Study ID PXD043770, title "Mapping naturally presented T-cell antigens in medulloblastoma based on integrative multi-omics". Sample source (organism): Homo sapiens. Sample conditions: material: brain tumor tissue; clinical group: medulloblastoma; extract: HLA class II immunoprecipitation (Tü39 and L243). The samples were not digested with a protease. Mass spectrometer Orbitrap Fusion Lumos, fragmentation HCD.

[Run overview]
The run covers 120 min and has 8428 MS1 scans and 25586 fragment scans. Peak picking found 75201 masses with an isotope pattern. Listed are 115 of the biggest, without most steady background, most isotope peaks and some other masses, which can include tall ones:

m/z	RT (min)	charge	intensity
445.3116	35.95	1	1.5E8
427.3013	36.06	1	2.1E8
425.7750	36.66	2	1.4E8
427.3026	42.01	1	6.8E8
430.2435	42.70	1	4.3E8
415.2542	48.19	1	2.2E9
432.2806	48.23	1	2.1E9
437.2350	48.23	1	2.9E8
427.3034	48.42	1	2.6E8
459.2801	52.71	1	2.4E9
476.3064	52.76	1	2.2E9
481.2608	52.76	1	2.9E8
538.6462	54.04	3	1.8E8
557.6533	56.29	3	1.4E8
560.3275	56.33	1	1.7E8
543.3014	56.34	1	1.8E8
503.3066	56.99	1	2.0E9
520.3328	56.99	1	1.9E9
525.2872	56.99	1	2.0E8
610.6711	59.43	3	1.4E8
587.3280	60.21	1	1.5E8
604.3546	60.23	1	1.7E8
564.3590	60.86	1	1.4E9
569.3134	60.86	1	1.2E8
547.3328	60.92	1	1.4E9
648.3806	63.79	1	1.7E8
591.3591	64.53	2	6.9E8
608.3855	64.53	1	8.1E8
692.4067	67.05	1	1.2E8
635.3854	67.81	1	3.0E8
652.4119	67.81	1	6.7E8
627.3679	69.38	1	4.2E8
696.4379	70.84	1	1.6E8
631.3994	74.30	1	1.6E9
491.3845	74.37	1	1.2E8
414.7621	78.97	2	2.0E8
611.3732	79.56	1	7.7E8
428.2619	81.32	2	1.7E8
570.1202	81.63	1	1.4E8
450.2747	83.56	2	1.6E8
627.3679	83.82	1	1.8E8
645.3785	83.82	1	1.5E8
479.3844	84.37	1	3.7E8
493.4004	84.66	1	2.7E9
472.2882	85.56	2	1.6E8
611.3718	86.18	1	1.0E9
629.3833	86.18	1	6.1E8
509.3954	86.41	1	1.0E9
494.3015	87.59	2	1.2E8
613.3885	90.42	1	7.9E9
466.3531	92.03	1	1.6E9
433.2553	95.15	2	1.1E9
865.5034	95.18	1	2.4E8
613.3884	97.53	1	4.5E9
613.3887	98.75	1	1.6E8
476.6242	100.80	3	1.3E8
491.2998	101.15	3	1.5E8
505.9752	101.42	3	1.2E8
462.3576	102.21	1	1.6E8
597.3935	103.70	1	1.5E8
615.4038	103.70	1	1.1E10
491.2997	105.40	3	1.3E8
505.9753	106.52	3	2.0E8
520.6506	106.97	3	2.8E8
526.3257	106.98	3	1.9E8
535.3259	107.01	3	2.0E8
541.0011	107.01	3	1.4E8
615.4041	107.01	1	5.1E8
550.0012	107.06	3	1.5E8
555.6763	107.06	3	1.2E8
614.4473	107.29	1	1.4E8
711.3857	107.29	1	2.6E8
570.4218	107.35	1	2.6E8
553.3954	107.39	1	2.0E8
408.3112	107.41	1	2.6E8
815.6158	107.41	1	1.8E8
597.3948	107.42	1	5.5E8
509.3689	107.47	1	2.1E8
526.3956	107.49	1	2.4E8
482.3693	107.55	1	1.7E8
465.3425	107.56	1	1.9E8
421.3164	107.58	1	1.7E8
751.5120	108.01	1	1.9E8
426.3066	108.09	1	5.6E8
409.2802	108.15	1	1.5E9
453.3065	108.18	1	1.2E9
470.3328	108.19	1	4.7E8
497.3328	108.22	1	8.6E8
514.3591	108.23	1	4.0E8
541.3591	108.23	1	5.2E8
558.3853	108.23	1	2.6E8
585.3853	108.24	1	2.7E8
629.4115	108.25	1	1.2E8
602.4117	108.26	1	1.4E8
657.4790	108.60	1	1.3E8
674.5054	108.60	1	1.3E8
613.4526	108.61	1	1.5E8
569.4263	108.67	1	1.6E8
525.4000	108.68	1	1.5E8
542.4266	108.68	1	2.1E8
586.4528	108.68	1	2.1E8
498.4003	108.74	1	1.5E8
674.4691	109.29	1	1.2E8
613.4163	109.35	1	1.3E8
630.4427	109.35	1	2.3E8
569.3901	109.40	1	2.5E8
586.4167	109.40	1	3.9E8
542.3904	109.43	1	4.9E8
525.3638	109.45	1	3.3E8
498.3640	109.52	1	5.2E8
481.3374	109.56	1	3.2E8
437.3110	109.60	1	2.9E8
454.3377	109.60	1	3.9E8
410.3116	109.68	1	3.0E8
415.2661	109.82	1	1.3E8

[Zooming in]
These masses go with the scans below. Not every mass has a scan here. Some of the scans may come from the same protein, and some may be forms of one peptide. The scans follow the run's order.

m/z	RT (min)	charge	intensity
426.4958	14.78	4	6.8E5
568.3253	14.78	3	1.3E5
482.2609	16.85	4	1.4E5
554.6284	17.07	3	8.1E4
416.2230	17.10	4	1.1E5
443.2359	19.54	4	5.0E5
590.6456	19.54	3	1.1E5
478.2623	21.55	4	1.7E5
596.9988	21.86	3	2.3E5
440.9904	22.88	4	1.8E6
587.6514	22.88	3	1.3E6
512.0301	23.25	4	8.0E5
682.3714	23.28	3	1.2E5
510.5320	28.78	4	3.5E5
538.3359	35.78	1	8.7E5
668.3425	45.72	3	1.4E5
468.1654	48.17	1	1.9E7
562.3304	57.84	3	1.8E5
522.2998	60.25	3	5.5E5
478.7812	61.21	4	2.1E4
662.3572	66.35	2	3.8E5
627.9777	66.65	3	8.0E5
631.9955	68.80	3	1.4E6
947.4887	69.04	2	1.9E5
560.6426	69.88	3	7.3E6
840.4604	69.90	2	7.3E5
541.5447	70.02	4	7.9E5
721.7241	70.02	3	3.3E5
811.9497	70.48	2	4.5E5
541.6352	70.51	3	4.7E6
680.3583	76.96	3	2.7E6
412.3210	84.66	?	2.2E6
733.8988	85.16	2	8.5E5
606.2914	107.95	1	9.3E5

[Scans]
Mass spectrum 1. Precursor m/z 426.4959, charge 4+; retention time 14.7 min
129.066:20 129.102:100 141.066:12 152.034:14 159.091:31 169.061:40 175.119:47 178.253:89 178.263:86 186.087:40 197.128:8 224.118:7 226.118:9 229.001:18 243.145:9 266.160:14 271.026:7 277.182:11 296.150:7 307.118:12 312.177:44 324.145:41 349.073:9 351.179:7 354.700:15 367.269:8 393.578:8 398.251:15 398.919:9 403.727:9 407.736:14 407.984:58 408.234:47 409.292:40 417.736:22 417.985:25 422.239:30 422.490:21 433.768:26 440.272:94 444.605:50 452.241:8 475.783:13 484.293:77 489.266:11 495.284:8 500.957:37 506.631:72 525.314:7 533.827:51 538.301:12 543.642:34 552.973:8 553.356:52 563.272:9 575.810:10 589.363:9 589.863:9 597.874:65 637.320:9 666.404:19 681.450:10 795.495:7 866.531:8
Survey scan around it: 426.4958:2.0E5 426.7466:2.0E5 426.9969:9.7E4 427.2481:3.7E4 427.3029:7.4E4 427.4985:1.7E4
Ion assignments:
m/z 175.12: y1
m/z 312.18: y2
m/z 440.27: y3
m/z 553.36: y4
m/z 277.18: y4^2
m/z 681.45: y5
m/z 795.50: y6
m/z 398.25: y6^2
m/z 866.53: y7
m/z 433.77: y7^2
m/z 484.29: y8^2
m/z 533.83: y9^2
m/z 597.87: y10^2
m/z 398.92: y10^3
m/z 666.40: y11^2
m/z 444.61: y11^3
m/z 506.63: y12^3
m/z 186.09: b2
m/z 637.32: b5
m/z 575.81: b10^2
m/z 475.78: y8-NH3^2
m/z 525.31: y9-NH3^2
m/z 589.36: y10-NH3^2
m/z 169.06: b2-NH3
m/z 422.24: precursor-NH3^4
m/z 243.15: internal-NK
m/z 266.16: internal-HK
m/z 296.15: internal-WH-CO
m/z 324.15: internal-WH
m/z 452.24: internal-WHK
m/z 159.09: imm. W
m/z 422.49: precursor-NH3^4 iso1
m/z 589.86: y10-NH3^2 iso1
Sequence: GQWHKVTANKIKHR, 0.99
Source protein: Laminin subunit alpha-2 (LAMA2, P24043)

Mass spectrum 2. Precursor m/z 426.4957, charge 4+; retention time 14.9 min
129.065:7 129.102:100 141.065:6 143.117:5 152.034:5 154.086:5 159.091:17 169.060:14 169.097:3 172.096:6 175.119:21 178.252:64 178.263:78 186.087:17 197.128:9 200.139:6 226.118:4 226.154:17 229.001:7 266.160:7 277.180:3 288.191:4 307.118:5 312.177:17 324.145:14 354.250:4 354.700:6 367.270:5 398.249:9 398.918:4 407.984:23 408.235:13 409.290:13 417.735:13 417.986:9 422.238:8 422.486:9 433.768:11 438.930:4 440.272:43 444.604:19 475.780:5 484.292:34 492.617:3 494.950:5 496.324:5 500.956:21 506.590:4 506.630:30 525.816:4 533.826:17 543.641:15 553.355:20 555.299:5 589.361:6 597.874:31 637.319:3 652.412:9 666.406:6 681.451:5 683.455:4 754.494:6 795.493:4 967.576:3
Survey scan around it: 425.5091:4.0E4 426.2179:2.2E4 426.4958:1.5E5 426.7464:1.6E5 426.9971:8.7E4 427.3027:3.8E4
Same precursor as scan 1 and at about the same time. The peaks in common include that scan's y7^2, y8^2, y9^2, y10^2, y10^3, y11^2, y11^3 and y12^3.
Ion assignments:
m/z 175.12: y1
m/z 312.18: y2
m/z 440.27: y3
m/z 553.36: y4
m/z 277.18: y4^2
m/z 681.45: y5
m/z 795.49: y6
m/z 398.25: y6^2
m/z 433.77: y7^2
m/z 967.58: y8
m/z 484.29: y8^2
m/z 533.83: y9^2
m/z 597.87: y10^2
m/z 398.92: y10^3
m/z 666.41: y11^2
m/z 444.60: y11^3
m/z 506.63: y12^3
m/z 186.09: b2
m/z 637.32: b5
m/z 475.78: y8-NH3^2
m/z 589.36: y10-NH3^2
m/z 169.06: b2-NH3
m/z 422.24: precursor-NH3^4
m/z 159.09: imm. W
m/z 422.49: precursor-NH3^4 iso1
Sequence: GQWHKVTANKIKHR, 0.99
Source protein: Laminin subunit alpha-2 (LAMA2, P24043)

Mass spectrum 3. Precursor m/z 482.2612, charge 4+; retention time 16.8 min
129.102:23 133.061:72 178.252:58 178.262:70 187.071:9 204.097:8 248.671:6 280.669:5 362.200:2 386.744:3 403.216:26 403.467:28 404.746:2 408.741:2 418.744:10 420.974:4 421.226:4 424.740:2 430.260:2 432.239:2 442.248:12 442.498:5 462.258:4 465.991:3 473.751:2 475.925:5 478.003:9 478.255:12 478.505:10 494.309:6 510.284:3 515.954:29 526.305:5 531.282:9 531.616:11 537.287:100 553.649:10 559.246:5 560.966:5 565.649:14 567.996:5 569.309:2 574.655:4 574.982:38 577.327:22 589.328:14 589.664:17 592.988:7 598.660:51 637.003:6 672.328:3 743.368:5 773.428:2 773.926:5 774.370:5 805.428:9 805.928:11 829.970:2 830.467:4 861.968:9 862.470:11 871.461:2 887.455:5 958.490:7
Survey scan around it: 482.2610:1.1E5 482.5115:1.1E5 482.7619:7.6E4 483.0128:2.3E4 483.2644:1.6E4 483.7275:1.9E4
Ion assignments:
m/z 133.06: y1
m/z 204.10: y2
m/z 774.37: y7
m/z 432.24: b3
m/z 280.67: b4^2
m/z 362.20: b5^2
m/z 418.74: b6^2
m/z 462.26: b7^2
m/z 526.31: b8^2
m/z 805.43: b13^2
m/z 537.29: b13^3
m/z 861.97: b14^2
m/z 574.98: b14^3
m/z 598.66: b15^3
m/z 187.07: y2-NH3
m/z 478.00: precursor-NH3^4
m/z 478.26: precursor-NH3^4 iso1
m/z 478.51: precursor-NH3^4 iso2
m/z 805.93: b13^2 iso1
m/z 862.47: b14^2 iso1
Sequence: RM[+15.9949]KKYLSKTGREDIAN, 0.99
Source protein: Aconitate hydratase, mitochondrial (ACO2, Q99798)

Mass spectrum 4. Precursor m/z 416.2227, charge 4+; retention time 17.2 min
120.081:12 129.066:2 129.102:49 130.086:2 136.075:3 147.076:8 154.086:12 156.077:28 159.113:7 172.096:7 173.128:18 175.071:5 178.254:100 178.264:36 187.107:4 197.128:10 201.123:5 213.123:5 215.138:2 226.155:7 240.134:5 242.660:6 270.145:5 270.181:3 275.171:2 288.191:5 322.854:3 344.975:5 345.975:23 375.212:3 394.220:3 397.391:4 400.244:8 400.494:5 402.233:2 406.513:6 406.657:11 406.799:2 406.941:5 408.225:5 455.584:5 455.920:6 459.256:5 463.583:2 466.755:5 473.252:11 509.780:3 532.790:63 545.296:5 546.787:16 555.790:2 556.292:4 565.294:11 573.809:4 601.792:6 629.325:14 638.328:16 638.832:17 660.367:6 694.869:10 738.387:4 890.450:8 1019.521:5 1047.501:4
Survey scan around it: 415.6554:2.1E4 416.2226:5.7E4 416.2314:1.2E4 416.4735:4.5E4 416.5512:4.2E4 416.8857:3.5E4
Ion assignments:
m/z 147.08: y1
m/z 275.17: y2
m/z 660.37: y6
m/z 890.45: y8
m/z 509.78: y9^2
m/z 573.81: y10^2
m/z 638.33: y11^2
m/z 694.87: y12^2
m/z 463.58: y12^3
m/z 738.39: y13^2
m/z 187.11: b2
m/z 129.07: y1-H2O
m/z 565.29: y10-NH3^2
m/z 629.33: y11-H2O^2
m/z 159.11: a2
m/z 638.83: y11^2 iso1
Sequence: VSSIEQKTEGAEKKQ, 0.99
Source protein: 14-3-3 protein zeta/delta (YWHAZ, P63104)

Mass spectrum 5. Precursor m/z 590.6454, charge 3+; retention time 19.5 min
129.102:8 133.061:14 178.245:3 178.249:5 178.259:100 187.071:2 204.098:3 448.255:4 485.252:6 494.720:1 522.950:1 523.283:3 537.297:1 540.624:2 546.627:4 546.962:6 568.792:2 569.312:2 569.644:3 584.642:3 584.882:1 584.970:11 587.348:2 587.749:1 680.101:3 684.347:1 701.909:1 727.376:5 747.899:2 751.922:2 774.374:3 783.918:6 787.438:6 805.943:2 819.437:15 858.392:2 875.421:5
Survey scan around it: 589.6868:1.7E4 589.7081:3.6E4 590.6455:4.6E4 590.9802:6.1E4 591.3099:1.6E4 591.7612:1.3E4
Compared with scan 3, this peptide measures about 156.10 Da lighter. Recurring here: that scan's y1, y2 and y7. Shifted by that mass, divided by the ion's charge: scan 3's b8^2 to 448.26 (b7^2 here), b13^2 to 727.38 (b12^2 here), b14^2 to 783.92 (b13^2 here).
Ion assignments:
m/z 133.06: y1
m/z 204.10: y2
m/z 774.37: y7
m/z 875.42: y8
m/z 747.90: y13^2
m/z 448.26: b7^2
m/z 727.38: b12^2
m/z 783.92: b13^2
m/z 819.44: b14^2
m/z 187.07: y2-NH3
m/z 858.39: y8-NH3
m/z 569.31: precursor-CH4SO^3
m/z 584.64: precursor-H2O^3
m/z 584.97: precursor-NH3^3
m/z 569.64: precursor-CH4SO^3 iso1
Sequence: M[+15.9949]KKYLSKTGREDIAN, 0.90
Source protein: Aconitate hydratase, mitochondrial (ACO2, Q99798)

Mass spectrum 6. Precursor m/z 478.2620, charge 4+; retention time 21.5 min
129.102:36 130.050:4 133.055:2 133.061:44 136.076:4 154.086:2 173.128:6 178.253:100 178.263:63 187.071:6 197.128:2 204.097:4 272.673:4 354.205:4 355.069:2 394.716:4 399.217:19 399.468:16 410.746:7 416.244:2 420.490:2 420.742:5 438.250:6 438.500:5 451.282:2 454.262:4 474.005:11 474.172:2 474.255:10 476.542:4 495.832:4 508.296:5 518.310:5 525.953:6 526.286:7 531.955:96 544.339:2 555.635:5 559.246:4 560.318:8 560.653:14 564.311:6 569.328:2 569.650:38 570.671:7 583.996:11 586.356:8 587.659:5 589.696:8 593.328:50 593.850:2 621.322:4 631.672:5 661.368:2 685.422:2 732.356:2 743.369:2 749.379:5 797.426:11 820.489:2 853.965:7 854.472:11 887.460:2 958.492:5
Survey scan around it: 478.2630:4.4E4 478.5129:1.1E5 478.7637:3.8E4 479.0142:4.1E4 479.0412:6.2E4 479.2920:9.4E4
Relative to scan 3, this peptide measures about 16.00 Da lighter. Recurring here: scan 3's y1 and y2. Moved by the same mass, divided by the ion's charge: scan 3's b3 to 416.24, b4^2 to 272.67, b5^2 to 354.21, b6^2 to 410.75, b7^2 to 454.26.
Ion assignments:
m/z 133.06: y1
m/z 204.10: y2
m/z 416.24: b3
m/z 544.34: b4
m/z 272.67: b4^2
m/z 354.21: b5^2
m/z 820.49: b6
m/z 410.75: b6^2
m/z 454.26: b7^2
m/z 518.31: b8^2
m/z 797.43: b13^2
m/z 531.96: b13^3
m/z 853.97: b14^2
m/z 569.65: b14^3
m/z 593.33: b15^3
m/z 187.07: y2-NH3
m/z 399.22: b3-NH3
m/z 560.32: b9-NH3^2
m/z 474.01: precursor-NH3^4
m/z 136.08: imm. Y
m/z 474.26: precursor-NH3^4 iso1
m/z 854.47: b14^2 iso1
Sequence: RMKKYLSKTGREDIAN, 0.99
Source protein: Aconitate hydratase, mitochondrial (ACO2, Q99798)

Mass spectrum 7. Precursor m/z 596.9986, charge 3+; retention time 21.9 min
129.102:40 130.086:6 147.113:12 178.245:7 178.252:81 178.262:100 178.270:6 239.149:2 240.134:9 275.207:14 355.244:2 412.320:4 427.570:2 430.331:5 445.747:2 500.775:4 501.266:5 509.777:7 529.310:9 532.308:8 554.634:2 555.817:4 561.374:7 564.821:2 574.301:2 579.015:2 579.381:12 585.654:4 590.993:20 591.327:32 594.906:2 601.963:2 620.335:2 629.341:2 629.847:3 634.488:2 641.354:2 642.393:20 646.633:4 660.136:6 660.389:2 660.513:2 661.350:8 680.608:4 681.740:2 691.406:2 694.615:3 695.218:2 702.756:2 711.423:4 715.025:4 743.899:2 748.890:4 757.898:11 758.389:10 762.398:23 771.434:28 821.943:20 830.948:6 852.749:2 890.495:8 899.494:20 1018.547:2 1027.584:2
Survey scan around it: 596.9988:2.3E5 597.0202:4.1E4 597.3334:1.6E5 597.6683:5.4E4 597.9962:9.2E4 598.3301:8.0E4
Ion assignments:
m/z 147.11: y1
m/z 275.21: y2
m/z 532.31: y5
m/z 661.35: y6
m/z 762.40: y7
m/z 890.50: y8
m/z 445.75: y8^2
m/z 1018.55: y9
m/z 509.78: y9^2
m/z 574.30: y10^2
m/z 355.24: b3
m/z 529.31: b5
m/z 642.39: b6
m/z 771.43: b7
m/z 899.49: b8
m/z 1027.58: b9
m/z 564.82: b10^2
m/z 629.34: b11^2
m/z 757.90: b14^2
m/z 821.94: b15^2
m/z 129.10: y1-H2O
m/z 130.09: y1-NH3
m/z 500.78: y9-H2O^2
m/z 501.27: y9-NH3^2
m/z 239.15: b2-NH3
m/z 555.82: b10-H2O^2
m/z 620.34: b11-H2O^2
m/z 748.89: b14-H2O^2
m/z 590.99: precursor-H2O^3
m/z 591.33: precursor-NH3^3
Sequence: RVVSSIEQKTEGAEKK, 0.99
Source protein: 14-3-3 protein zeta/delta (YWHAZ, P63104)

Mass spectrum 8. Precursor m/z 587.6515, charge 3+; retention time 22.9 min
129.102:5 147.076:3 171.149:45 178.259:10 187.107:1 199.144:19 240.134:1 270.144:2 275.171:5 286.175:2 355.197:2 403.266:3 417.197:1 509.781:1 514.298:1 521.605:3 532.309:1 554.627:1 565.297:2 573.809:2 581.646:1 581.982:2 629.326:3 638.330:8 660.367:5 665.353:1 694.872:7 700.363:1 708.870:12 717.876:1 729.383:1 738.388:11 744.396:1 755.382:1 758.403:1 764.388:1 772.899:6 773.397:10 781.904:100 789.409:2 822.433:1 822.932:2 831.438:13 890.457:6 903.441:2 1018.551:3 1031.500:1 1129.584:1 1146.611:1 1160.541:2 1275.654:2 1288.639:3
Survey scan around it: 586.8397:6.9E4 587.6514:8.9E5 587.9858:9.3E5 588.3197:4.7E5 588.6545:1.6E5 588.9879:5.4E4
Compared with scan 4, this peptide measures about 99.07 Da heavier. The peaks in common include that scan's y2, y6, y8, y9^2, y10^2, y11^2, y12^2 and y13^2. Moved by the same mass: that scan's b2 to 286.18 (b3 here).
Ion assignments:
m/z 147.08: y1
m/z 275.17: y2
m/z 403.27: y3
m/z 532.31: y4
m/z 660.37: y6
m/z 789.41: y7
m/z 890.46: y8
m/z 1018.55: y9
m/z 509.78: y9^2
m/z 1146.61: y10
m/z 573.81: y10^2
m/z 1275.65: y11
m/z 638.33: y11^2
m/z 694.87: y12^2
m/z 738.39: y13^2
m/z 781.90: y14^2
m/z 521.61: y14^3
m/z 831.44: y15^2
m/z 554.63: y15^3
m/z 199.14: b2
m/z 286.18: b3
m/z 514.30: y4-H2O
m/z 1129.58: y10-NH3
m/z 565.30: y10-NH3^2
m/z 629.33: y11-H2O^2
m/z 729.38: y13-H2O^2
m/z 772.90: y14-H2O^2
m/z 773.40: y14-NH3^2
m/z 822.43: y15-H2O^2
m/z 822.93: y15-NH3^2
m/z 355.20: b4-H2O
m/z 171.15: a2
m/z 581.65: precursor-H2O^3
m/z 187.11: internal-VS
m/z 417.20: internal-SSIE
m/z 581.98: precursor-H2O^3 iso1
Sequence: VVSSIEQKTEGAEKKQ, 0.99
Source protein: 14-3-3 protein zeta/delta (YWHAZ, P63104)

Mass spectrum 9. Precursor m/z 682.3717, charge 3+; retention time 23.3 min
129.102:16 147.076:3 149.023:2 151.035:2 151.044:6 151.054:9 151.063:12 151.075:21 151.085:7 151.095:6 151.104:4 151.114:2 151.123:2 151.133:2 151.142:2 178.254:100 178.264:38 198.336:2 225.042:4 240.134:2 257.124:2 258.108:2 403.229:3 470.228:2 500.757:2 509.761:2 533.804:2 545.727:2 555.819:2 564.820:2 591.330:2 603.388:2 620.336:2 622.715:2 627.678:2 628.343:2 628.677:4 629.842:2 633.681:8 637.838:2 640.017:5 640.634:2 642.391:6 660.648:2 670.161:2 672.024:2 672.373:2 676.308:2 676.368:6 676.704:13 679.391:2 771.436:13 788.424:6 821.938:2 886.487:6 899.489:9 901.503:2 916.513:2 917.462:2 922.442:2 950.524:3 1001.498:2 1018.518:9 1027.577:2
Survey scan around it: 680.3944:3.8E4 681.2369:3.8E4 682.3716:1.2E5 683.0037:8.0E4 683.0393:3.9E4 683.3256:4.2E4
Against scan 7, this peptide measures about 256.12 Da heavier. The peaks in common include that scan's b6, b7, b8, b9, b10^2 and b15^2. Shifted by that mass, divided by the ion's charge: that scan's y1 to 403.23 (y3 here), y5 to 788.42 (y7 here), y6 to 917.46 (y8 here), y7 to 1018.52 (y9 here), y9^2 to 637.84 (y11^2 here).
Ion assignments:
m/z 147.08: y1
m/z 403.23: y3
m/z 788.42: y7
m/z 917.46: y8
m/z 1018.52: y9
m/z 509.76: y9^2
m/z 637.84: y11^2
m/z 642.39: b6
m/z 771.44: b7
m/z 899.49: b8
m/z 1027.58: b9
m/z 564.82: b10^2
m/z 821.94: b15^2
m/z 257.12: y2-H2O
m/z 258.11: y2-NH3
m/z 500.76: y9-H2O^2
m/z 555.82: b10-H2O^2
m/z 620.34: b11-H2O^2
m/z 676.37: precursor-H2O^3
m/z 676.70: precursor-H2O^3 iso1
Sequence: RVVSSIEQKTEGAEKKQQ, 0.90
Source protein: 14-3-3 protein zeta/delta (YWHAZ, P63104)

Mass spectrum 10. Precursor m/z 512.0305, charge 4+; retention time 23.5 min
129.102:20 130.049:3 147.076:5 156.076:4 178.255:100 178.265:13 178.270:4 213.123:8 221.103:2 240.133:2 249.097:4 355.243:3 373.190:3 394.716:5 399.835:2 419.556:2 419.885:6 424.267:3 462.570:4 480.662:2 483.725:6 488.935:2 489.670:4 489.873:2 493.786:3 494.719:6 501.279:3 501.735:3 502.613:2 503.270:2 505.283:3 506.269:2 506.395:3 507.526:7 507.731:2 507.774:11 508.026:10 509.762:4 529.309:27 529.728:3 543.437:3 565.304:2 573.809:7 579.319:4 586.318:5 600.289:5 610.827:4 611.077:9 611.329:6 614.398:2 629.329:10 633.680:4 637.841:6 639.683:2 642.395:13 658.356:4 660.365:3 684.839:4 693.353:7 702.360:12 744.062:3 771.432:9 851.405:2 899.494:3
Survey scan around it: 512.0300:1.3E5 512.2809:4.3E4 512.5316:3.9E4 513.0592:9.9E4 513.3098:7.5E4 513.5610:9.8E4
Same neutral mass as scan 9, in a different charge state and at about the same time. The peaks in common include scan 9's b6, b7, b8, y1, y9^2 and y11^2.
Ion assignments:
m/z 147.08: y1
m/z 660.37: y5
m/z 394.72: y7^2
m/z 509.76: y9^2
m/z 573.81: y10^2
m/z 637.84: y11^2
m/z 702.36: y12^2
m/z 506.27: y13^3
m/z 355.24: b3
m/z 529.31: b5
m/z 642.40: b6
m/z 771.43: b7
m/z 899.49: b8
m/z 633.68: b17^3
m/z 130.05: y1-NH3
m/z 629.33: y11-NH3^2
m/z 693.35: y12-H2O^2
m/z 424.27: b4-H2O
m/z 614.40: a6
m/z 507.53: precursor-H2O^4
m/z 507.77: precursor-NH3^4
m/z 508.03: precursor-NH3^4 iso1
Sequence: RVVSSIEQKTEGAEKKQQ, 0.99
Source protein: 14-3-3 protein zeta/delta (YWHAZ, P63104)

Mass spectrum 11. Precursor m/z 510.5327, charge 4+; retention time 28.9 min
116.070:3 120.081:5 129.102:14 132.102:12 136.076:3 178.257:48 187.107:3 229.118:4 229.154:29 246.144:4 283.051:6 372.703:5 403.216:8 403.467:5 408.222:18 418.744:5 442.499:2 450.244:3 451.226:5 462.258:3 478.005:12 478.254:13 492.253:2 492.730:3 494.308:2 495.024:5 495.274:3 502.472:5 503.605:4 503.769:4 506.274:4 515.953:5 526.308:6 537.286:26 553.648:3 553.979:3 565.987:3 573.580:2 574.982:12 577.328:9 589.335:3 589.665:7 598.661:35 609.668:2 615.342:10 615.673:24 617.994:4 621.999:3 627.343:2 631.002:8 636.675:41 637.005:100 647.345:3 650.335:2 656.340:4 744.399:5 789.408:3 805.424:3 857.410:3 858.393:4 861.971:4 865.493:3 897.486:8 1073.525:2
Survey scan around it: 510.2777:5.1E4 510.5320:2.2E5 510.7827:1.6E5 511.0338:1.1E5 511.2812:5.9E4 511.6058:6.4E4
Against scan 3, this peptide measures about 113.09 Da heavier. The peaks in common include scan 3's b6^2, b7^2, b8^2, b13^2, b13^3, b14^2, b14^3 and b15^3. Shifted by that mass: that scan's y1 to 246.14 (y2 here).
Ion assignments:
m/z 132.10: y1
m/z 246.14: y2
m/z 418.74: b6^2
m/z 462.26: b7^2
m/z 526.31: b8^2
m/z 805.42: b13^2
m/z 537.29: b13^3
m/z 861.97: b14^2
m/z 574.98: b14^3
m/z 897.49: b15^2
m/z 598.66: b15^3
m/z 636.68: b16^3
m/z 229.12: y2-NH3
m/z 506.27: precursor-NH3^4
m/z 136.08: imm. Y
Sequence: RM[+15.9949]KKYLSKTGREDIANL, 0.90
Source protein: Aconitate hydratase, mitochondrial (ACO2, Q99798)

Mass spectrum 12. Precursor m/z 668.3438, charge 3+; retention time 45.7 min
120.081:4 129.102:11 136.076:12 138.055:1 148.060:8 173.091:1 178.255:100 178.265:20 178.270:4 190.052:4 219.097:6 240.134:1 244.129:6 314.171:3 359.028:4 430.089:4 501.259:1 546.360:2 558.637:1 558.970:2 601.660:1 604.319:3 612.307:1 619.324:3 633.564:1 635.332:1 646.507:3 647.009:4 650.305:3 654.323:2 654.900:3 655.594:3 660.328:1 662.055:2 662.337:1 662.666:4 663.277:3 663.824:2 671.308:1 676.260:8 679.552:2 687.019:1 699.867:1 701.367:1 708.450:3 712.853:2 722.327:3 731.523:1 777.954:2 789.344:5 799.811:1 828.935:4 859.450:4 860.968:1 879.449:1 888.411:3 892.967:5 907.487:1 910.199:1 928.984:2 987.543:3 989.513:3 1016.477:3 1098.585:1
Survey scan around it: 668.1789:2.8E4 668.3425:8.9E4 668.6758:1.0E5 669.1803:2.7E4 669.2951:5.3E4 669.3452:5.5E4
Ion assignments:
m/z 148.06: y1
m/z 219.10: y2
m/z 660.33: y6
m/z 859.45: y8
m/z 987.54: y9
m/z 907.49: y16^2
m/z 190.05: b1
m/z 676.26: b5
m/z 789.34: b6
m/z 888.41: b7
m/z 1016.48: b8
m/z 828.94: b14^2
m/z 892.97: b15^2
m/z 1098.59: y10-NH3
m/z 647.01: precursor-CH4SO^3
m/z 662.34: precursor-H2O^3
m/z 662.67: precursor-NH3^3
m/z 314.17: internal-LAE
Sequence: [+42.0106]-M[+15.9949]DKNELVQKAKLAEQAE, 0.99
Source protein: 14-3-3 protein zeta/delta (YWHAZ, P63104)

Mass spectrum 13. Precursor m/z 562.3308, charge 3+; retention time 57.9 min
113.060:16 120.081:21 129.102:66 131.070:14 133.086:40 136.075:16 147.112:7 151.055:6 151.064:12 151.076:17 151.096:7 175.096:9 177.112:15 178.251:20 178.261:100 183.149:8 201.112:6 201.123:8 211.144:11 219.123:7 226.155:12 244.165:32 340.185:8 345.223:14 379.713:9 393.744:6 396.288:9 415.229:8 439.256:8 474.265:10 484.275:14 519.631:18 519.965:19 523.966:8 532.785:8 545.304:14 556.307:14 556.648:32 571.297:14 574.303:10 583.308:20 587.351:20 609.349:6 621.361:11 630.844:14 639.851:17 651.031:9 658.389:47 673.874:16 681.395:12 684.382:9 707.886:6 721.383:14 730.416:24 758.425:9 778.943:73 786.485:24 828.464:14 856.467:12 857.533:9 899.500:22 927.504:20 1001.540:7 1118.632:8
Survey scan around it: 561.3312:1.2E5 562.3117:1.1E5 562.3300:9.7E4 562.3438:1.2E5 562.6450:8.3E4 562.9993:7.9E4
Ion assignments:
m/z 345.22: y3
m/z 474.27: y4
m/z 587.35: y5
m/z 658.39: y6
m/z 786.49: y7
m/z 393.74: y7^2
m/z 1118.63: y10
m/z 609.35: y11^2
m/z 673.87: y12^2
m/z 730.42: y13^2
m/z 778.94: y14^2
m/z 519.63: y14^3
m/z 226.16: b2
m/z 681.40: b6
m/z 828.46: b7
m/z 899.50: b8
m/z 556.65: precursor-NH3^3
m/z 340.19: internal-PLE
m/z 439.26: internal-PLEV
m/z 120.08: imm. F
m/z 519.97: y14^3 iso1
Sequence: KPLEVNFAKALELRG, 0.99
Source protein: Laminin subunit alpha-2 (LAMA2, P24043)
Looks chimeric with: DRWILTAAHTIYPK, charge 3, m/z 562.31; its peaks: y1 147.11, y2 244.17, b4 571.30, y5 621.36, b5 684.38, b7 856.47, b8 927.50, y9 1001.54

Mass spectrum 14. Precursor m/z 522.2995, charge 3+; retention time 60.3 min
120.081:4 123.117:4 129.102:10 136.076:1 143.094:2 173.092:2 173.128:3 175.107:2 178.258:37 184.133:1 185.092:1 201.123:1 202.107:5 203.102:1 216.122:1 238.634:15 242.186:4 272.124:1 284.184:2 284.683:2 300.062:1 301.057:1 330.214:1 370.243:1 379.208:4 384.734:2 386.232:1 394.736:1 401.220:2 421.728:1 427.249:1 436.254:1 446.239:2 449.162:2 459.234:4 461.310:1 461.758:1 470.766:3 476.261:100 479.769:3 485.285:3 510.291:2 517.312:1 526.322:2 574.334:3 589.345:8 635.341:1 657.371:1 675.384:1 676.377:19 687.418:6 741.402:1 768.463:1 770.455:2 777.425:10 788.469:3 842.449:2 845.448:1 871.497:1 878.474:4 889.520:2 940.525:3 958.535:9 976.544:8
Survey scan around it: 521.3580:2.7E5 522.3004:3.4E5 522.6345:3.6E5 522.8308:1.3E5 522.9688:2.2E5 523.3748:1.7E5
Ion assignments:
m/z 379.21: y3
m/z 476.26: y4
m/z 238.63: y4^2
m/z 589.35: y5
m/z 676.38: y6
m/z 777.43: y7
m/z 878.47: y8
m/z 242.19: b2
m/z 370.24: b3
m/z 517.31: b4
m/z 574.33: b5
m/z 687.42: b6
m/z 788.47: b7
m/z 394.74: b7^2
m/z 889.52: b8
m/z 976.54: b9
m/z 459.23: y4-NH3
m/z 770.46: b7-H2O
m/z 871.50: b8-H2O
m/z 436.25: b8-H2O^2
m/z 958.54: b9-H2O
m/z 479.77: b9-H2O^2
m/z 173.13: internal-SI-CO
m/z 175.11: internal-TT-CO
m/z 185.09: internal-TT-H2O
m/z 201.12: internal-SI
m/z 203.10: internal-TT
m/z 446.24: internal-QFGL
m/z 120.08: imm. F
Sequence: LKQFGLTTSIPFRG, 0.99
Source protein: Laminin subunit alpha-2 (LAMA2, P24043)

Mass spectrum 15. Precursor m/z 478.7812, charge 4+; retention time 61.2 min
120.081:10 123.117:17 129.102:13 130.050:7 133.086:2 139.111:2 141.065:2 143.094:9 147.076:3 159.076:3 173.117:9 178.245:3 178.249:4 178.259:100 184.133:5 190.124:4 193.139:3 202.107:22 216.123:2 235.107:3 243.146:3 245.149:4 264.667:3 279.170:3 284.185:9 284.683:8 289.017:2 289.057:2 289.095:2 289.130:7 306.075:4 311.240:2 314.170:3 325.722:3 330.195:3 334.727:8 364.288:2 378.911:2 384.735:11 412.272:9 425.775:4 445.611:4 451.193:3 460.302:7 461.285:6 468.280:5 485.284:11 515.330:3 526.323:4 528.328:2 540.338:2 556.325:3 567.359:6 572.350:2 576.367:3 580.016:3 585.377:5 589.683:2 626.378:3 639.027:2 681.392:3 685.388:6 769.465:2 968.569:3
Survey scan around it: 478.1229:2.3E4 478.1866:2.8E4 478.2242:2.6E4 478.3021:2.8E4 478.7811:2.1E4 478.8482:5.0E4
Ion assignments:
m/z 147.08: y1
m/z 572.35: y5
m/z 468.28: b4
m/z 681.39: b6
m/z 485.28: b13^3
m/z 556.33: b15^3
m/z 130.05: y1-NH3
m/z 311.24: a3
m/z 120.08: imm. F
Sequence: KPLEVNFAKALELRGVQ, 0.90
Source protein: Laminin subunit alpha-2 (LAMA2, P24043)

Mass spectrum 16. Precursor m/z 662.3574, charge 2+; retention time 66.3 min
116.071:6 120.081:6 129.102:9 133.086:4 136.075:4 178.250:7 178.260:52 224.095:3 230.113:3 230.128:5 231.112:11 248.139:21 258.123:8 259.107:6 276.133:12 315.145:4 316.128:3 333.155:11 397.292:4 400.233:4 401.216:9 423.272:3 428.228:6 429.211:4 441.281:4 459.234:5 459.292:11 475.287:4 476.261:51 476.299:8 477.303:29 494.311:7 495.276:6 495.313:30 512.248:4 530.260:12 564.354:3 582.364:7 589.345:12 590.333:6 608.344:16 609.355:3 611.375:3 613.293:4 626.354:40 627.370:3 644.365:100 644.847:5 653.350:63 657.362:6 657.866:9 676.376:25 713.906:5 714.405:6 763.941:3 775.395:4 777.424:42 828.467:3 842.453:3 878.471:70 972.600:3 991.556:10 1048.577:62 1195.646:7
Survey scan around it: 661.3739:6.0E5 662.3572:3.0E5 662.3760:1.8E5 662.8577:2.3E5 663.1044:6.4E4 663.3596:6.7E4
Compared with scan 14, this peptide measures about 241.18 Da lighter. The peaks in common include that scan's y4, y5, y6, y7 and y8. Moved by the same mass: that scan's b4 to 276.13 (b2 here), b5 to 333.16 (b3 here).
Ion assignments:
m/z 476.26: y4
m/z 589.35: y5
m/z 676.38: y6
m/z 777.42: y7
m/z 878.47: y8
m/z 991.56: y9
m/z 1048.58: y10
m/z 1195.65: y11
m/z 276.13: b2
m/z 333.16: b3
m/z 459.23: y4-NH3
m/z 258.12: b2-H2O
m/z 259.11: b2-NH3
m/z 315.15: b3-H2O
m/z 316.13: b3-NH3
m/z 428.23: b4-H2O
m/z 429.21: b4-NH3
m/z 530.26: b5-NH3
m/z 248.14: a2
m/z 653.35: precursor-H2O^2
m/z 120.08: imm. F
Sequence: QFGLTTSIPFRG, 0.99
Source protein: Laminin subunit alpha-2 (LAMA2, P24043)

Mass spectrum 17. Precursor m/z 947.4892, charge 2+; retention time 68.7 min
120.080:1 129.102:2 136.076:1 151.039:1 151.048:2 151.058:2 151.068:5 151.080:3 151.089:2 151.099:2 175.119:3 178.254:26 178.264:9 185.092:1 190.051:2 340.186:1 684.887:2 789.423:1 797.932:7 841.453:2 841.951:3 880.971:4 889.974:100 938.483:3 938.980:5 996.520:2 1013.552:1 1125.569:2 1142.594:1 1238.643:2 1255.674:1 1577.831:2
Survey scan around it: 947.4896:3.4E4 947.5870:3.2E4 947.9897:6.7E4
Ion assignments:
m/z 175.12: y1
m/z 1013.55: y8
m/z 1142.59: y9
m/z 1255.67: y10
m/z 684.89: y11^2
m/z 797.93: y13^2
m/z 841.45: y14^2
m/z 889.97: y15^2
m/z 996.52: y8-NH3
m/z 1125.57: y9-NH3
m/z 1238.64: y10-NH3
m/z 1577.83: y13-NH3
m/z 789.42: y13-NH3^2
m/z 880.97: y15-H2O^2
m/z 185.09: a2
m/z 938.48: precursor-H2O^2
m/z 938.98: precursor-NH3^2
m/z 340.19: internal-PEL
m/z 120.08: imm. F
m/z 136.08: imm. Y
m/z 841.95: y14^2 iso1
Sequence: DPSPELLEFTSARYIR, 0.99
Source protein: Laminin subunit alpha-2 (LAMA2, P24043)

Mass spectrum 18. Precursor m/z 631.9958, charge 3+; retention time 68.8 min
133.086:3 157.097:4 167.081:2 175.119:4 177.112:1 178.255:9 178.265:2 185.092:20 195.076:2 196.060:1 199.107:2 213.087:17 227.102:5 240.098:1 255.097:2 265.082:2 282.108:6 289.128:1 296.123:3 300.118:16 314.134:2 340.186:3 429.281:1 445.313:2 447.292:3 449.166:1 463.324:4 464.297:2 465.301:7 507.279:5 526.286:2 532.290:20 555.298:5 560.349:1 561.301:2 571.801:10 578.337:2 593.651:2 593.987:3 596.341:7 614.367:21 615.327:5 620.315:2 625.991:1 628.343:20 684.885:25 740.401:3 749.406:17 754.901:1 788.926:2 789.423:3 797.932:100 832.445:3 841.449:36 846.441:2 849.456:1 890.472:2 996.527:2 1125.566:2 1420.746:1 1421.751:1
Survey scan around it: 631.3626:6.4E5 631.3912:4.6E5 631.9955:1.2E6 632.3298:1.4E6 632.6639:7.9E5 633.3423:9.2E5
Same neutral mass as scan 17, at another charge and at about the same time. Recurring here: scan 17's y1, y11^2, y13^2 and y14^2.
Ion assignments:
m/z 175.12: y1
m/z 507.28: y8^2
m/z 571.80: y9^2
m/z 628.34: y10^2
m/z 684.89: y11^2
m/z 749.41: y12^2
m/z 797.93: y13^2
m/z 532.29: y13^3
m/z 841.45: y14^2
m/z 561.30: y14^3
m/z 593.65: y15^3
m/z 213.09: b2
m/z 300.12: b3
m/z 849.46: y7-NH3
m/z 996.53: y8-NH3
m/z 1125.57: y9-NH3
m/z 740.40: y12-H2O^2
m/z 788.93: y13-H2O^2
m/z 789.42: y13-NH3^2
m/z 832.45: y14-H2O^2
m/z 195.08: b2-H2O
m/z 282.11: b3-H2O
m/z 185.09: a2
m/z 625.99: precursor-H2O^3
m/z 199.11: internal-PE-CO
m/z 227.10: internal-PE
m/z 296.12: internal-SPE-H2O
m/z 314.13: internal-SPE
m/z 340.19: internal-PEL
m/z 593.99: y15^3 iso1
Sequence: DPSPELLEFTSARYIR, 0.99
Source protein: Laminin subunit alpha-2 (LAMA2, P24043)

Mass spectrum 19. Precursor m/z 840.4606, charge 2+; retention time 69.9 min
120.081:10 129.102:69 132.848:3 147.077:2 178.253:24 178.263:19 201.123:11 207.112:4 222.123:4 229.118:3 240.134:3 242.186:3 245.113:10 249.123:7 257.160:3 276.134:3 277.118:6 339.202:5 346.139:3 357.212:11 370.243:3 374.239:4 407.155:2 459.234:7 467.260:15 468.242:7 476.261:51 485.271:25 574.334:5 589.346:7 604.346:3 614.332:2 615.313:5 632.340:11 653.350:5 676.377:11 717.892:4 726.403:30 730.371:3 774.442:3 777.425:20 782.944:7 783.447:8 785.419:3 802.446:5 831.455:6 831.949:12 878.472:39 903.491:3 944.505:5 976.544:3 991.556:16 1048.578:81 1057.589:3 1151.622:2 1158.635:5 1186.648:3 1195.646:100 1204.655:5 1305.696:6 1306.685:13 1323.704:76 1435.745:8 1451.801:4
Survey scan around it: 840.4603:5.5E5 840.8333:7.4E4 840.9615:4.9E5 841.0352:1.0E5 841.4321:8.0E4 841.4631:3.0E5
Compared with scan 14, this peptide measures about 115.03 Da heavier. Shared peaks include that scan's y4, y5, y6, y7 and y8. Moved by the same mass: that scan's b2 to 357.21 (b3 here), b3 to 485.27 (b4 here), b4 to 632.34 (b5 here), b6 to 802.45 (b7 here), b7 to 903.49 (b8 here).
Ion assignments:
m/z 476.26: y4
m/z 589.35: y5
m/z 676.38: y6
m/z 777.43: y7
m/z 878.47: y8
m/z 991.56: y9
m/z 1048.58: y10
m/z 1195.65: y11
m/z 1323.70: y12
m/z 1451.80: y13
m/z 726.40: y13^2
m/z 782.94: y14^2
m/z 229.12: b2
m/z 357.21: b3
m/z 485.27: b4
m/z 632.34: b5
m/z 802.45: b7
m/z 903.49: b8
m/z 1204.66: b11
m/z 459.23: y4-NH3
m/z 1305.70: y12-H2O
m/z 1306.69: y12-NH3
m/z 653.35: y12-H2O^2
m/z 717.89: y13-NH3^2
m/z 339.20: b3-H2O
m/z 467.26: b4-H2O
m/z 468.24: b4-NH3
m/z 614.33: b5-H2O
m/z 615.31: b5-NH3
m/z 785.42: b7-NH3
m/z 1186.65: b11-H2O
m/z 201.12: a2
m/z 604.35: a5
m/z 831.46: precursor-H2O^2
m/z 831.95: precursor-NH3^2
m/z 242.19: internal-LK
m/z 257.16: internal-KQ
m/z 276.13: internal-QF
m/z 370.24: internal-LKQ
m/z 120.08: imm. F
m/z 783.45: y14^2 iso1
Sequence: DLKQFGLTTSIPFRG, 0.99
Source protein: Laminin subunit alpha-2 (LAMA2, P24043)

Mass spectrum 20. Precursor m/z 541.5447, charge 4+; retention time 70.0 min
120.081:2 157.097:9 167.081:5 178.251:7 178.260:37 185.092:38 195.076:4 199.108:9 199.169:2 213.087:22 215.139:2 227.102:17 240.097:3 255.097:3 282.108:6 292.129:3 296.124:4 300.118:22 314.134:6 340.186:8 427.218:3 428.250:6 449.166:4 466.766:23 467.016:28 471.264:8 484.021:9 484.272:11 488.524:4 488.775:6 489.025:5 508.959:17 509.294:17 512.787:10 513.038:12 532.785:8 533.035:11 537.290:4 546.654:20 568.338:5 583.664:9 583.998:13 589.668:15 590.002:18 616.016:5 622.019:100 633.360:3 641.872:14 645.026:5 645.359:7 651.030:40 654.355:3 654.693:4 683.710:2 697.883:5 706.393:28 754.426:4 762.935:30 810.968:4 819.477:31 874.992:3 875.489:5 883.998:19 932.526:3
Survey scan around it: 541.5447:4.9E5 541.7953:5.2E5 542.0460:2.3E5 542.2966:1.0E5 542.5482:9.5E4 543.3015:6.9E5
Against scan 18, the neutral mass is about 269.18 Da heavier. The peaks in common include scan 18's b2 and b3. Moved by the same mass, divided by the ion's charge: scan 18's y8^2 to 641.87 (y10^2 here), y9^2 to 706.39 (y11^2 here), y10^2 to 762.94 (y12^2 here), y11^2 to 819.48 (y13^2 here), y12^2 to 884.00 (y14^2 here).
Ion assignments:
m/z 568.34: y9^2
m/z 641.87: y10^2
m/z 428.25: y10^3
m/z 706.39: y11^2
m/z 471.26: y11^3
m/z 762.94: y12^2
m/z 508.96: y12^3
m/z 819.48: y13^2
m/z 546.65: y13^3
m/z 884.00: y14^2
m/z 589.67: y14^3
m/z 932.53: y15^2
m/z 622.02: y15^3
m/z 466.77: y15^4
m/z 651.03: y16^3
m/z 488.52: y16^4
m/z 512.79: y17^4
m/z 213.09: b2
m/z 300.12: b3
m/z 633.36: y10-NH3^2
m/z 697.88: y11-NH3^2
m/z 754.43: y12-NH3^2
m/z 810.97: y13-NH3^2
m/z 874.99: y14-H2O^2
m/z 875.49: y14-NH3^2
m/z 195.08: b2-H2O
m/z 282.11: b3-H2O
m/z 185.09: a2
m/z 537.29: precursor-NH3^4
m/z 199.11: internal-PE-CO
m/z 227.10: internal-PE
m/z 296.12: internal-SPE-H2O
m/z 314.13: internal-SPE
m/z 340.19: internal-PEL
m/z 427.22: internal-SPEL
m/z 120.08: imm. F
m/z 467.02: y15^4 iso1
m/z 488.78: y16^4 iso1
m/z 489.03: y16^4 iso2
m/z 509.29: y12^3 iso1
m/z 513.04: y17^4 iso1
m/z 590.00: y14^3 iso1
Sequence: DPSPELLEFTSARYIRLR, 0.90
Source protein: Laminin subunit alpha-2 (LAMA2, P24043)

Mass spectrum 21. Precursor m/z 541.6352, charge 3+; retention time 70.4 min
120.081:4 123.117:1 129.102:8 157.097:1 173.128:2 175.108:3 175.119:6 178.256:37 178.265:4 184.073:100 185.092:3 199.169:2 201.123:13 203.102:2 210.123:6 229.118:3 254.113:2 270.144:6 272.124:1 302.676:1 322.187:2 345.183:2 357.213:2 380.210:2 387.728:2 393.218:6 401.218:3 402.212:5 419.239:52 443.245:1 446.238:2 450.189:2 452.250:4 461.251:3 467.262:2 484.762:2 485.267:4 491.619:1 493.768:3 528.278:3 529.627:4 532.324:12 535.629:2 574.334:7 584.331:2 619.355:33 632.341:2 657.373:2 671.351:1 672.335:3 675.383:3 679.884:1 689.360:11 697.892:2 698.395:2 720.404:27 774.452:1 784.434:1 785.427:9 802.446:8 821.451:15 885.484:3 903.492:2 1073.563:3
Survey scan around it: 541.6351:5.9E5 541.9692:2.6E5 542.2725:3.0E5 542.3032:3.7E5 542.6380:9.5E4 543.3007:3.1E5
Relative to scan 19, the neutral mass is about 57.02 Da lighter. Recurring here: that scan's b2, b3, b4, b5, b7 and b8. Moved by the same mass: that scan's y4 to 419.24 (y3 here), y5 to 532.32 (y4 here), y6 to 619.36 (y5 here), y7 to 720.40 (y6 here), y8 to 821.45 (y7 here).
Ion assignments:
m/z 175.12: y1
m/z 322.19: y2
m/z 419.24: y3
m/z 210.12: y3^2
m/z 532.32: y4
m/z 619.36: y5
m/z 720.40: y6
m/z 821.45: y7
m/z 697.89: y12^2
m/z 229.12: b2
m/z 357.21: b3
m/z 485.27: b4
m/z 632.34: b5
m/z 689.36: b6
m/z 345.18: b6^2
m/z 802.45: b7
m/z 903.49: b8
m/z 452.25: b8^2
m/z 402.21: y3-NH3
m/z 467.26: b4-H2O
m/z 671.35: b6-H2O
m/z 672.34: b6-NH3
m/z 784.43: b7-H2O
m/z 885.48: b8-H2O
m/z 443.25: b8-H2O^2
m/z 493.77: b9-H2O^2
m/z 1073.56: b10-H2O
m/z 201.12: a2
m/z 774.45: a7
m/z 535.63: precursor-H2O^3
m/z 175.11: internal-TT-CO
m/z 185.09: internal-TT-H2O
m/z 203.10: internal-TT
m/z 446.24: internal-QFGL
m/z 461.25: internal-KQFG
m/z 120.08: imm. F
m/z 698.40: y12^2 iso1
Sequence: DLKQFGLTTSIPFR, 0.99
Source protein: Laminin subunit alpha-2 (LAMA2, P24043)

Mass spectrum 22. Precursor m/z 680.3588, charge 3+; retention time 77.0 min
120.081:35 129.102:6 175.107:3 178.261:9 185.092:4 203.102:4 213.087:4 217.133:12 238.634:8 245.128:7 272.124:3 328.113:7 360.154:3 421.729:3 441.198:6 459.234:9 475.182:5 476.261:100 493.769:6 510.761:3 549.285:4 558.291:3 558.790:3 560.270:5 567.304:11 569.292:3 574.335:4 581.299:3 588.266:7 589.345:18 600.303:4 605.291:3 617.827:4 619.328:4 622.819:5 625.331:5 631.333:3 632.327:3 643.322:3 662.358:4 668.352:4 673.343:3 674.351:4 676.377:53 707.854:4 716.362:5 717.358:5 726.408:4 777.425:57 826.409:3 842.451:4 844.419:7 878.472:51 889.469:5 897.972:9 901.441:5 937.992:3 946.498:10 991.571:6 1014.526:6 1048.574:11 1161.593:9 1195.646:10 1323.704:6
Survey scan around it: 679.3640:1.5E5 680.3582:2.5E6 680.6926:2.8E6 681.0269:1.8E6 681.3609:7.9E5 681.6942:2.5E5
Relative to scan 19, the neutral mass is about 359.15 Da heavier. Shared peaks include that scan's y5, y6, y7, y8, y10, y11, y12 and y13^2. Shifted by that mass: that scan's b2 to 588.27 (b5 here), b3 to 716.36 (b6 here), b4 to 844.42 (b7 here), b7 to 1161.59 (b10 here).
Ion assignments:
m/z 476.26: y4
m/z 238.63: y4^2
m/z 589.35: y5
m/z 676.38: y6
m/z 777.43: y7
m/z 878.47: y8
m/z 1048.57: y10
m/z 1195.65: y11
m/z 1323.70: y12
m/z 662.36: y12^2
m/z 726.41: y13^2
m/z 897.97: y16^2
m/z 946.50: y17^2
m/z 631.33: y17^3
m/z 245.13: b2
m/z 360.15: b3
m/z 475.18: b4
m/z 588.27: b5
m/z 716.36: b6
m/z 844.42: b7
m/z 1161.59: b10
m/z 581.30: b10^2
m/z 459.23: y4-NH3
m/z 937.99: y17-NH3^2
m/z 826.41: b7-H2O
m/z 622.82: b11-H2O^2
m/z 673.34: b12-H2O^2
m/z 217.13: a2
m/z 560.27: a5
m/z 674.35: precursor-H2O^3
m/z 175.11: internal-TT-CO
m/z 185.09: internal-PD-CO
m/z 203.10: internal-TT
m/z 213.09: internal-PD
m/z 328.11: internal-PDD
m/z 441.20: internal-PDDL
m/z 569.29: internal-PDDLK
m/z 120.08: imm. F
Sequence: FPDDLKQFGLTTSIPFRG, 0.99
Source protein: Laminin subunit alpha-2 (LAMA2, P24043)

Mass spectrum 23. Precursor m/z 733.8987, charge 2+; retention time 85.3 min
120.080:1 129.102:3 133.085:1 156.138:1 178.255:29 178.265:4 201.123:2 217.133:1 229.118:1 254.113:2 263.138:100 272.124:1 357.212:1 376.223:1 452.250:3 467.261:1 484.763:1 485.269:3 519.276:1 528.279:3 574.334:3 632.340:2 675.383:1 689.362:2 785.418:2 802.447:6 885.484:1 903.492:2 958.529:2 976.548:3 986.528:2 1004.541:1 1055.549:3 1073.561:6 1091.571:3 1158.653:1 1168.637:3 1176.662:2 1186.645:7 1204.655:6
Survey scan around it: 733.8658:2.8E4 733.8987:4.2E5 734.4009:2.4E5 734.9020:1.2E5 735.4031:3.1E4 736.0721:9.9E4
Relative to scan 21, this peptide measures about 156.10 Da lighter. Shared peaks include that scan's b2, b3, b4, b5, b6, b7, b8 and b8^2. Shifted by that mass: scan 21's y3 to 263.14 (y2 here), y4 to 376.22 (y3 here).
Ion assignments:
m/z 263.14: y2
m/z 376.22: y3
m/z 229.12: b2
m/z 357.21: b3
m/z 485.27: b4
m/z 632.34: b5
m/z 689.36: b6
m/z 802.45: b7
m/z 903.49: b8
m/z 452.25: b8^2
m/z 1004.54: b9
m/z 1091.57: b10
m/z 1204.66: b11
m/z 467.26: b4-H2O
m/z 785.42: b7-NH3
m/z 885.48: b8-H2O
m/z 986.53: b9-H2O
m/z 1073.56: b10-H2O
m/z 1186.65: b11-H2O
m/z 201.12: a2
m/z 976.55: a9
m/z 1176.66: a11
m/z 120.08: imm. F
Sequence: DLKQFGLTTSIPF, 0.99
Source protein: Laminin subunit alpha-2 (LAMA2, P24043)

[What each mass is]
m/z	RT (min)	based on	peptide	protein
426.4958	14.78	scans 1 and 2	GQWHKVTANKIKHR	LAMA2
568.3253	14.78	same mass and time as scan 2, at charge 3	GQWHKVTANKIKHR	LAMA2
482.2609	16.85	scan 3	RM[+15.9949]KKYLSKTGREDIAN	ACO2
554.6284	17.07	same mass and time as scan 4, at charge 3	VSSIEQKTEGAEKKQ	YWHAZ
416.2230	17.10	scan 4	VSSIEQKTEGAEKKQ	YWHAZ
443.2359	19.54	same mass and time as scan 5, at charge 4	M[+15.9949]KKYLSKTGREDIAN	ACO2
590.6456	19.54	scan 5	M[+15.9949]KKYLSKTGREDIAN	ACO2
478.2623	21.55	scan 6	RMKKYLSKTGREDIAN	ACO2
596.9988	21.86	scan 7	RVVSSIEQKTEGAEKK	YWHAZ
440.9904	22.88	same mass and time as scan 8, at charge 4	VVSSIEQKTEGAEKKQ	YWHAZ
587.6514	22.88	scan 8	VVSSIEQKTEGAEKKQ	YWHAZ
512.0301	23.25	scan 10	RVVSSIEQKTEGAEKKQQ	YWHAZ
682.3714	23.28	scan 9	RVVSSIEQKTEGAEKKQQ	YWHAZ
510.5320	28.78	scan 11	RM[+15.9949]KKYLSKTGREDIANL	ACO2
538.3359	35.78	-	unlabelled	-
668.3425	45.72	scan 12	[+42.0106]-M[+15.9949]DKNELVQKAKLAEQAE	YWHAZ
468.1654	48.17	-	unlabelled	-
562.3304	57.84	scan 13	KPLEVNFAKALELRG	LAMA2
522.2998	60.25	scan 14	LKQFGLTTSIPFRG	LAMA2
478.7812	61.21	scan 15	KPLEVNFAKALELRGVQ	LAMA2
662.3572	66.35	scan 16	QFGLTTSIPFRG	LAMA2
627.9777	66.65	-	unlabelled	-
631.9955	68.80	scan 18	DPSPELLEFTSARYIR	LAMA2
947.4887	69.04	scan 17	DPSPELLEFTSARYIR	LAMA2
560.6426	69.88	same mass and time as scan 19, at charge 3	DLKQFGLTTSIPFRG	LAMA2
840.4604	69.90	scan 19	DLKQFGLTTSIPFRG	LAMA2
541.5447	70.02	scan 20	DPSPELLEFTSARYIRLR	LAMA2
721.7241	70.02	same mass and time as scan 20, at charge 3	DPSPELLEFTSARYIRLR	LAMA2
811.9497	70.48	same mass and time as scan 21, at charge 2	DLKQFGLTTSIPFR	LAMA2
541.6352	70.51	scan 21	DLKQFGLTTSIPFR	LAMA2
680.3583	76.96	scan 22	FPDDLKQFGLTTSIPFRG	LAMA2
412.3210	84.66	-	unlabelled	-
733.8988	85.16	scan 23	DLKQFGLTTSIPF	LAMA2
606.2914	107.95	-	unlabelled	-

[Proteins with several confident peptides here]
- Scans 1, 2, 13, 14, 15, 16, 17, 18, 19, 20, 21, 22 and 23: 11 peptides of Laminin subunit alpha-2 (LAMA2, P24043). These scans cover residues 227-244, 3023-3036, 3069-3086 and 3099-3115 of its 3122 residues.
- Scans 3, 5, 6 and 11: 3 peptides of Aconitate hydratase, mitochondrial (ACO2, Q99798). These scans cover residues 302-318 of its 780 residues.
- Scans 4, 7, 8, 9, 10 and 12: 5 peptides of 14-3-3 protein zeta/delta (YWHAZ, P63104). These scans cover residues 1-17 and 60-77 of its 245 residues.